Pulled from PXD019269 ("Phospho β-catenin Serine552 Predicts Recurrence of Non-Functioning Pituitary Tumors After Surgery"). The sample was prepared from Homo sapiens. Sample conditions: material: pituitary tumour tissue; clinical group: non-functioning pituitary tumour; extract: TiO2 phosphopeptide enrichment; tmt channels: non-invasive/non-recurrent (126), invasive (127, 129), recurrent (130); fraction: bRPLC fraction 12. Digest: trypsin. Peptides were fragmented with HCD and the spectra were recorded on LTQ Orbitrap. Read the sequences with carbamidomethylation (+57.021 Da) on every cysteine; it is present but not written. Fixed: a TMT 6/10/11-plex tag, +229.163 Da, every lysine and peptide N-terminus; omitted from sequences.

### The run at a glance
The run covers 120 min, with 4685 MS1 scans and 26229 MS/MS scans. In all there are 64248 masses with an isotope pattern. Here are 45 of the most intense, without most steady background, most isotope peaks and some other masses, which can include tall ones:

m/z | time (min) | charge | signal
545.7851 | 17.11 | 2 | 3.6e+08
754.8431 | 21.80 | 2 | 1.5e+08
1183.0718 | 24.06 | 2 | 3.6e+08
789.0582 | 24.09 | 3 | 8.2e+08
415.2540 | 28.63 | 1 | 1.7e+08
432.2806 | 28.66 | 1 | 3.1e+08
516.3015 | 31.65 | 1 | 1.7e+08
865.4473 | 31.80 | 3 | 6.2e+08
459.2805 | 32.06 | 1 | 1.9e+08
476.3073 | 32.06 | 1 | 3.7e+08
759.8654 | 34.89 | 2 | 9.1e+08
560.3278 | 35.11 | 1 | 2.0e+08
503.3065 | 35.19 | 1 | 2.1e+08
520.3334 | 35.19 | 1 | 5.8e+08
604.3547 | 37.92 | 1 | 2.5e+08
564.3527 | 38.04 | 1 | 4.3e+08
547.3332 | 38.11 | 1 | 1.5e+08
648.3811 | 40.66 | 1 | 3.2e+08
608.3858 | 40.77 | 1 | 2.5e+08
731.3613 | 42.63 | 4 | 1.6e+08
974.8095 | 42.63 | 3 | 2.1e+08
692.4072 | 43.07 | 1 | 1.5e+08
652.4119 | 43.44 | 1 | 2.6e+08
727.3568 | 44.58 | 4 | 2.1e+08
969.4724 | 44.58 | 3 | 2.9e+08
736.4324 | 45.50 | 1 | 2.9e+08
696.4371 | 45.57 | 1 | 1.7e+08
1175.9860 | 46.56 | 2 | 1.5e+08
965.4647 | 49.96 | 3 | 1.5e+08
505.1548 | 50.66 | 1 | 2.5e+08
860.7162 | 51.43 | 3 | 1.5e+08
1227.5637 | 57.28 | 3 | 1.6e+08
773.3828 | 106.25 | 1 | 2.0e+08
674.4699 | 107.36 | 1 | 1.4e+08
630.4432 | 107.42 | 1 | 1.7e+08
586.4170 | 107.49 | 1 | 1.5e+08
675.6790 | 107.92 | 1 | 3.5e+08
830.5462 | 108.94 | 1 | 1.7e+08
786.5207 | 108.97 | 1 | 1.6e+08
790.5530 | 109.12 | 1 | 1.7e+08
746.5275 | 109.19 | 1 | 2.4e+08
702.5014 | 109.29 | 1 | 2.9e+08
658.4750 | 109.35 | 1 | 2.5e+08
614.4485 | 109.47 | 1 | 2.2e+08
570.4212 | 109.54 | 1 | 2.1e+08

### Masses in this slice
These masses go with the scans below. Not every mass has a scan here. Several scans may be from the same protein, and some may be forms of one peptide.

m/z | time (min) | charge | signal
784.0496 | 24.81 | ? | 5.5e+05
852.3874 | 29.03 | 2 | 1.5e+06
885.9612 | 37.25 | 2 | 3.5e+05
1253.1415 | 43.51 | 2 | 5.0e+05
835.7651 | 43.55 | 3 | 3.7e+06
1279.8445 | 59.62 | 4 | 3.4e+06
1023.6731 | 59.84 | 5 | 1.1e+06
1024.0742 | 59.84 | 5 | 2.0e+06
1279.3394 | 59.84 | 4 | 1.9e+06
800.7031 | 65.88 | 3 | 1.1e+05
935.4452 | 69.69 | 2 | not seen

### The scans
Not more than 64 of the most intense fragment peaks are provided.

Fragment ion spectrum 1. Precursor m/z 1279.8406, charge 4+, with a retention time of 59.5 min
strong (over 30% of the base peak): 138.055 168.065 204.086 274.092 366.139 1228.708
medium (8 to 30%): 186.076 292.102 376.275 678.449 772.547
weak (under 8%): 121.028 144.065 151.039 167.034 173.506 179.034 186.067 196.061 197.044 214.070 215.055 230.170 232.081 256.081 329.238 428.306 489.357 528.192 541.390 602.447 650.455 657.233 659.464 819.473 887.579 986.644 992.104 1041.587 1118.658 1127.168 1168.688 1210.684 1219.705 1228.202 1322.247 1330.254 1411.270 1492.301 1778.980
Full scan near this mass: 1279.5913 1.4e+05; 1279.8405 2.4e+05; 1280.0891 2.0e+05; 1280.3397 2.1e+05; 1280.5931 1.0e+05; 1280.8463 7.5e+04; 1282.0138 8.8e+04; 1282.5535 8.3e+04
Peak annotations:
| m/z | ion |
|---|---|
| 376.28 | y1 |
| 489.36 | y2 |
| 602.45 | y3 |
| 659.46 | y4 |
| 772.55 | y5 |
| 887.58 | y6 |
| 986.64 | y7 |
| 329.24 | b1 |
| 428.31 | b2 |
| 541.39 | b3 |
| 678.45 | b4 |
| 650.46 | a4 |
| 138.06 | HexNAc fragment |
| 144.07 | HexNAc fragment |
| 168.07 | HexNAc-2H2O |
| 186.08 | HexNAc-H2O |
| 204.09 | HexNAc |
| 274.09 | NeuAc-H2O |
| 292.10 | NeuAc |
| 366.14 | HexHexNAc |
| 528.19 | Hex2HexNAc |
| 657.23 | HexHexNAcNeuAc |
| 819.47 | Y1(3+) |
| 1127.17 | Y0(2+) |
| 1228.71 | Y1(2+) |
| 1330.25 | Y2(2+) |
| 1411.27 | Y3(2+) |
| 1492.30 | Y4(2+) |
| 230.17 | cleaved tag |
Assignment: VVLHPN[Glycan:HexNAc5Hex6NeuAc3]YSQVDIGLIK selected as M+2 [90%]
Protein: Haptoglobin (HP, P00738)

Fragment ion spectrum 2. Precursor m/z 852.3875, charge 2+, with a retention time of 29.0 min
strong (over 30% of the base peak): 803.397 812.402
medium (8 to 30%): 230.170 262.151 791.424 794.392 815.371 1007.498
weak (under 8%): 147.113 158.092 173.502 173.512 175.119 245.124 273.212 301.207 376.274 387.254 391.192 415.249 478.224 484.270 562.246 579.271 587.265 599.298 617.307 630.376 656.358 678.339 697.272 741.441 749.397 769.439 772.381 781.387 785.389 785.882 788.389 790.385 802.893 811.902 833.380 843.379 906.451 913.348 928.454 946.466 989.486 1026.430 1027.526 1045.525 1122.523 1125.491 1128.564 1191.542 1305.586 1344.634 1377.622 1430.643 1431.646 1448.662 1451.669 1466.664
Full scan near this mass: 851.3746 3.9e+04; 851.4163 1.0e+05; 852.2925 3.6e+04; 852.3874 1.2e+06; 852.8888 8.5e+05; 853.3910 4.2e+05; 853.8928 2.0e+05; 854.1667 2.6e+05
Peak annotations:
| m/z | ion |
|---|---|
| 175.12 | y1 |
| 262.15 | y2 |
| 391.19 | y3 |
| 478.22 | y4 |
| 579.27 | y5 |
| 678.34 | y6 |
| 791.42 | y7 |
| 906.45 | y8 |
| 1007.50 | y9 |
| 1122.52 | y10 |
| 301.21 | b1 |
| 415.25 | b2 |
| 697.27 | b4 |
| 913.35 | b6 |
| 1026.43 | b7 |
| 1125.49 | b8 |
| 158.09 | y1-NH3 |
| 245.12 | y2-NH3 |
| 562.25 | y5-NH3 |
| 989.49 | y9-H2O |
| 1191.54 | y11-H3PO4 |
| 1305.59 | y12-H3PO4 |
| 484.27 | b3-H3PO4 |
| 599.30 | b4-H3PO4 |
| 815.37 | b6-H3PO4 |
| 928.45 | b7-H3PO4 |
| 1027.53 | b8-H3PO4 |
| 1128.56 | b9-H3PO4 |
| 1344.63 | b11-H3PO4 |
| 273.21 | a1 |
| 387.25 | a2 |
| 803.40 | precursor-H3PO4(2+) |
| 843.38 | precursor-H2O(2+) |
| 230.17 | cleaved tag |
Assignment: ANS[Phospho]DTDLVTSESR [99%]
Protein: E3 ubiquitin-protein ligase HECW2 (HECW2, Q9P2P5)

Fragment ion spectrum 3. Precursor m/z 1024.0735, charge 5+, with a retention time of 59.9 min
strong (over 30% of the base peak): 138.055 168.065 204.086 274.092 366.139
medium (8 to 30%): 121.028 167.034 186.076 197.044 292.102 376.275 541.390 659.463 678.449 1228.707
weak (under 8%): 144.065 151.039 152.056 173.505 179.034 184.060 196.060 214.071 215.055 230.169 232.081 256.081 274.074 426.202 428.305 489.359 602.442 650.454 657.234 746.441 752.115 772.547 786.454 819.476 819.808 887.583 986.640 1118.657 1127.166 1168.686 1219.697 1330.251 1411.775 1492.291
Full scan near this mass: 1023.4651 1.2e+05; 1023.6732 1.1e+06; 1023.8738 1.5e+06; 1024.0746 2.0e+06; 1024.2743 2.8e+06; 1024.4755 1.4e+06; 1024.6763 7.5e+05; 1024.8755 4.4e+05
Peak annotations:
| m/z | ion |
|---|---|
| 376.28 | y1 |
| 489.36 | y2 |
| 602.44 | y3 |
| 659.46 | y4 |
| 772.55 | y5 |
| 986.64 | y7 |
| 428.31 | b2 |
| 541.39 | b3 |
| 678.45 | b4 |
| 650.45 | a4 |
| 138.06 | HexNAc fragment |
| 144.07 | HexNAc fragment |
| 168.07 | HexNAc-2H2O |
| 186.08 | HexNAc-H2O |
| 204.09 | HexNAc |
| 274.09 | NeuAc-H2O |
| 292.10 | NeuAc |
| 366.14 | HexHexNAc |
| 657.23 | HexHexNAcNeuAc |
| 819.48 | Y1(3+) |
| 1127.17 | Y0(2+) |
| 1228.71 | Y1(2+) |
| 1330.25 | Y2(2+) |
| 1492.29 | Y4(2+) |
| 230.17 | cleaved tag |
| 819.81 | Y1(3+) isotope |
Assignment: VVLHPN[Glycan:HexNAc5Hex6NeuAc3]YSQVDIGLIK selected as M+2 [90%]
Protein: Haptoglobin (HP, P00738)

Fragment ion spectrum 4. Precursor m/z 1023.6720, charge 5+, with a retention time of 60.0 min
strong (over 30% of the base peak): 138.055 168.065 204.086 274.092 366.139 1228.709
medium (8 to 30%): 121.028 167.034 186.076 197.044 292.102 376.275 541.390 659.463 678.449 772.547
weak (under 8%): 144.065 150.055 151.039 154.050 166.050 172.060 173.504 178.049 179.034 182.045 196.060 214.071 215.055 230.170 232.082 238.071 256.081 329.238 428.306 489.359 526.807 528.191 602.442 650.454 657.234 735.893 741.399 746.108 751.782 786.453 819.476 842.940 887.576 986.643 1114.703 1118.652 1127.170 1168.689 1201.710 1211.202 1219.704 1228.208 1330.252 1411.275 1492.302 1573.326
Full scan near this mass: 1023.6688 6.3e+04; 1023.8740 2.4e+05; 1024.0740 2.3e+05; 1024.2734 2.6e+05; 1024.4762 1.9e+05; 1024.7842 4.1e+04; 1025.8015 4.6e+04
Peak annotations:
| m/z | ion |
|---|---|
| 376.28 | y1 |
| 489.36 | y2 |
| 602.44 | y3 |
| 659.46 | y4 |
| 772.55 | y5 |
| 887.58 | y6 |
| 986.64 | y7 |
| 1114.70 | y8 |
| 329.24 | b1 |
| 428.31 | b2 |
| 541.39 | b3 |
| 678.45 | b4 |
| 526.81 | b7(2+) |
| 741.40 | b11(2+) |
| 650.45 | a4 |
| 138.06 | HexNAc fragment |
| 144.07 | HexNAc fragment |
| 168.07 | HexNAc-2H2O |
| 186.08 | HexNAc-H2O |
| 204.09 | HexNAc |
| 274.09 | NeuAc-H2O |
| 292.10 | NeuAc |
| 366.14 | HexHexNAc |
| 528.19 | Hex2HexNAc |
| 657.23 | HexHexNAcNeuAc |
| 751.78 | Y0(3+) |
| 819.48 | Y1(3+) |
| 1127.17 | Y0(2+) |
| 1228.71 | Y1(2+) |
| 1330.25 | Y2(2+) |
| 1411.28 | Y3(2+) |
| 1492.30 | Y4(2+) |
| 1573.33 | Y5(2+) |
| 230.17 | cleaved tag |
Assignment: VVLHPN[Glycan:HexNAc5Hex6NeuAc3]YSQVDIGLIK [90%]
Protein: Haptoglobin (HP, P00738)

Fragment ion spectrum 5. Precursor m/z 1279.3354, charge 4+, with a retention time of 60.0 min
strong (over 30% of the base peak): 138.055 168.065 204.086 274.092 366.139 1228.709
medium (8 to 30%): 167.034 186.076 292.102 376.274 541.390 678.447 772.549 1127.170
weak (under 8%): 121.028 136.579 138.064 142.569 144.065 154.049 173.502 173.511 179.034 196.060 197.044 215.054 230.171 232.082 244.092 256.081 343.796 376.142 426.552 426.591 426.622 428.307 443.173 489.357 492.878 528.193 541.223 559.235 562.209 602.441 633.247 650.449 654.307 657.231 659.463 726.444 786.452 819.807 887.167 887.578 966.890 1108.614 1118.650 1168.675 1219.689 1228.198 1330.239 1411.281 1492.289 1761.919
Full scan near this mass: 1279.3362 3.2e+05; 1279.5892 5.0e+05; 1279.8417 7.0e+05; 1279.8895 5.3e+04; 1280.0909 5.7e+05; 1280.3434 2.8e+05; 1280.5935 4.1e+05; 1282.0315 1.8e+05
Peak annotations:
| m/z | ion |
|---|---|
| 376.27 | y1 |
| 489.36 | y2 |
| 602.44 | y3 |
| 659.46 | y4 |
| 772.55 | y5 |
| 887.58 | y6 |
| 428.31 | b2 |
| 541.39 | b3 |
| 678.45 | b4 |
| 650.45 | a4 |
| 138.06 | HexNAc fragment |
| 144.07 | HexNAc fragment |
| 168.07 | HexNAc-2H2O |
| 186.08 | HexNAc-H2O |
| 204.09 | HexNAc |
| 274.09 | NeuAc-H2O |
| 292.10 | NeuAc |
| 366.14 | HexHexNAc |
| 528.19 | Hex2HexNAc |
| 657.23 | HexHexNAcNeuAc |
| 887.17 | Y2(3+) |
| 1127.17 | Y0(2+) |
| 1228.71 | Y1(2+) |
| 1330.24 | Y2(2+) |
| 1411.28 | Y3(2+) |
| 1492.29 | Y4(2+) |
| 230.17 | cleaved tag |
Assignment: VVLHPN[Glycan:HexNAc5Hex6NeuAc3]YSQVDIGLIK [90%]
Protein: Haptoglobin (HP, P00738)

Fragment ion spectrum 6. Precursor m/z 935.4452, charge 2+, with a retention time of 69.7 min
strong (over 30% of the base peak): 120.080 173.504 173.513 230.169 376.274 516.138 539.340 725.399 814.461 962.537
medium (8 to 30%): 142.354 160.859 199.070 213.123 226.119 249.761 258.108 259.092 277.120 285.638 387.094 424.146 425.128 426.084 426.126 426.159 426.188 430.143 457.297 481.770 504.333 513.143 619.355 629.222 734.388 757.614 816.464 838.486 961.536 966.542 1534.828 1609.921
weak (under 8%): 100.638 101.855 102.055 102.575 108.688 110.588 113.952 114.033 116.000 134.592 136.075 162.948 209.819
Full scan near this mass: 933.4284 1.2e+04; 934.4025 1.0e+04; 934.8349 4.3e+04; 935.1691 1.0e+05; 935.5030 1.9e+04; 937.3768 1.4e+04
Peak annotations: none made
Assignment: no reliable match

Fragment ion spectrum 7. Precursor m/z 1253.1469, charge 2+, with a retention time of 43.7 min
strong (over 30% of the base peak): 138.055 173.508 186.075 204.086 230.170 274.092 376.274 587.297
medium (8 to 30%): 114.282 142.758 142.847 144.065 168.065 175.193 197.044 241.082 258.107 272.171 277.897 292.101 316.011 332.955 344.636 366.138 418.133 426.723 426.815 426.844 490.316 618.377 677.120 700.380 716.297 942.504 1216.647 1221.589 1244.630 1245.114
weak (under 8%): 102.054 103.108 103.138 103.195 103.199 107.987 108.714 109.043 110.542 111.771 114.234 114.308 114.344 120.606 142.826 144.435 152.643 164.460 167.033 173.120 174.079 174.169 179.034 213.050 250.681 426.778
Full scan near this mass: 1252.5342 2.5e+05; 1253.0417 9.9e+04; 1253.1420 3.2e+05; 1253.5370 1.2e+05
Peak annotations:
| m/z | ion |
|---|---|
| 376.27 | y1 |
| 490.32 | y2 |
| 618.38 | y3 |
| 587.30 | b4 |
| 700.38 | b5 |
| 942.50 | b7 |
| 1244.63 | b11 |
| 102.05 | immonium E |
| 230.17 | cleaved tag |
Assignment: AGNDLIESSAGEEASNLQNK [90%]
Protein: Dystonin (DST, Q03001)

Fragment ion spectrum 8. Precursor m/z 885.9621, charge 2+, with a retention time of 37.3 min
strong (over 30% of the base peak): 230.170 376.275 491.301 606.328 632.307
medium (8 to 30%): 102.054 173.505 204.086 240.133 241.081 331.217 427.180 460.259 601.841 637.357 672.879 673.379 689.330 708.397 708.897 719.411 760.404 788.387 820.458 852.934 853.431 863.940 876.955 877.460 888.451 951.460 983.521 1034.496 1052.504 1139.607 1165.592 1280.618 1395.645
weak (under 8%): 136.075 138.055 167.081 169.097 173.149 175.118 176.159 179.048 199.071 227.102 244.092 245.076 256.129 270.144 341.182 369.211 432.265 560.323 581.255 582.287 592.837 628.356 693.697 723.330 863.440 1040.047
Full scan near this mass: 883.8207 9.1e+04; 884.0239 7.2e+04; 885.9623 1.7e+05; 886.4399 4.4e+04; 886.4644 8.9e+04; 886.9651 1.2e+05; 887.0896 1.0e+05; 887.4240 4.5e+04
Peak annotations:
| m/z | ion |
|---|---|
| 376.28 | y1 |
| 491.30 | y2 |
| 606.33 | y3 |
| 719.41 | y4 |
| 820.46 | y5 |
| 983.52 | y6 |
| 1139.61 | y8 |
| 331.22 | b1 |
| 460.26 | b2 |
| 632.31 | b4 |
| 689.33 | b5 |
| 951.46 | b7 |
| 1052.50 | b8 |
| 1165.59 | b9 |
| 1280.62 | b10 |
| 1395.65 | b11 |
| 1034.50 | b8-H2O |
| 432.27 | a2 |
| 876.96 | precursor-H2O(2+) |
| 102.05 | immonium E |
| 136.08 | immonium Y |
| 230.17 | cleaved tag |
| 877.46 | precursor-H2O(2+) isotope |
Assignment: TEGDGVYTLN[Deamidated]DK [99%]
Protein: Haptoglobin (HP, P00738) (or a close relative)

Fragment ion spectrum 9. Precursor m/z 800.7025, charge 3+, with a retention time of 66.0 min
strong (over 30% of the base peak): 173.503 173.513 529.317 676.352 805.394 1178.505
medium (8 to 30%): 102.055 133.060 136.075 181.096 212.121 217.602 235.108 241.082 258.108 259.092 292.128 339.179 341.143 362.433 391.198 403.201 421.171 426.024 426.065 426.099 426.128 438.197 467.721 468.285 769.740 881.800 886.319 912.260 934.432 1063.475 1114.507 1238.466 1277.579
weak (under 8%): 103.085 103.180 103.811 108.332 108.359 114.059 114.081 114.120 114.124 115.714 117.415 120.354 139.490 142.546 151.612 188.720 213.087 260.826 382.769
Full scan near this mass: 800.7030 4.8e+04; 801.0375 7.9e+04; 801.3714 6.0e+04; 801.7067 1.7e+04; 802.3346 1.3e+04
Peak annotations:
| m/z | ion |
|---|---|
| 133.06 | y2 |
| 529.32 | b3 |
| 676.35 | b4 |
| 805.39 | b5 |
| 934.43 | b6 |
| 1063.48 | b7 |
| 1178.51 | b8 |
| 1277.58 | b9 |
| 1114.51 | b8-CH4SO |
| 391.20 | int VYQ |
| 421.17 | int YQE |
| 102.06 | immonium E |
| 136.08 | immonium Y |
Assignment: ELGM[Oxidation]EEEDVIEVYQEQTGG [90%]
Protein: Small ubiquitin-related modifier 1 (SUMO1, P63165)

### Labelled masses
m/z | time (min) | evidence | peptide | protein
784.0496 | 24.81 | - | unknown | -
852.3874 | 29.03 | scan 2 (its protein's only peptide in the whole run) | ANS[Phospho]DTDLVTSESR | HECW2 (rests on one peptide)
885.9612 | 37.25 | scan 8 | TEGDGVYTLN[Deamidated]DK | HP (or a close relative)
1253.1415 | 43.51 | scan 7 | AGNDLIESSAGEEASNLQNK | DST
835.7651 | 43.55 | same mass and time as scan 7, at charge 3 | AGNDLIESSAGEEASNLQNK | DST
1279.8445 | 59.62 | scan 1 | VVLHPN[Glycan:HexNAc5Hex6NeuAc3]YSQVDIGLIK selected as M+2 | HP
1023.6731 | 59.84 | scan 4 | VVLHPN[Glycan:HexNAc5Hex6NeuAc3]YSQVDIGLIK | HP
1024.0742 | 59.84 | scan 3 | VVLHPN[Glycan:HexNAc5Hex6NeuAc3]YSQVDIGLIK selected as M+2 | HP
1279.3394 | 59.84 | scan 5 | VVLHPN[Glycan:HexNAc5Hex6NeuAc3]YSQVDIGLIK | HP
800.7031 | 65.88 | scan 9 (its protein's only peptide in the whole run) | ELGM[Oxidation]EEEDVIEVYQEQTGG | SUMO1 (rests on one peptide)
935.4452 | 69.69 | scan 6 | unknown | -

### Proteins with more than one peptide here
- Scans 1, 3, 4, 5 and 8: 2 peptides of Haptoglobin (HP, P00738). These scans cover residues 60-71 and 236-251 of its 406 residues. 1 of the peptides could also come from a close relative.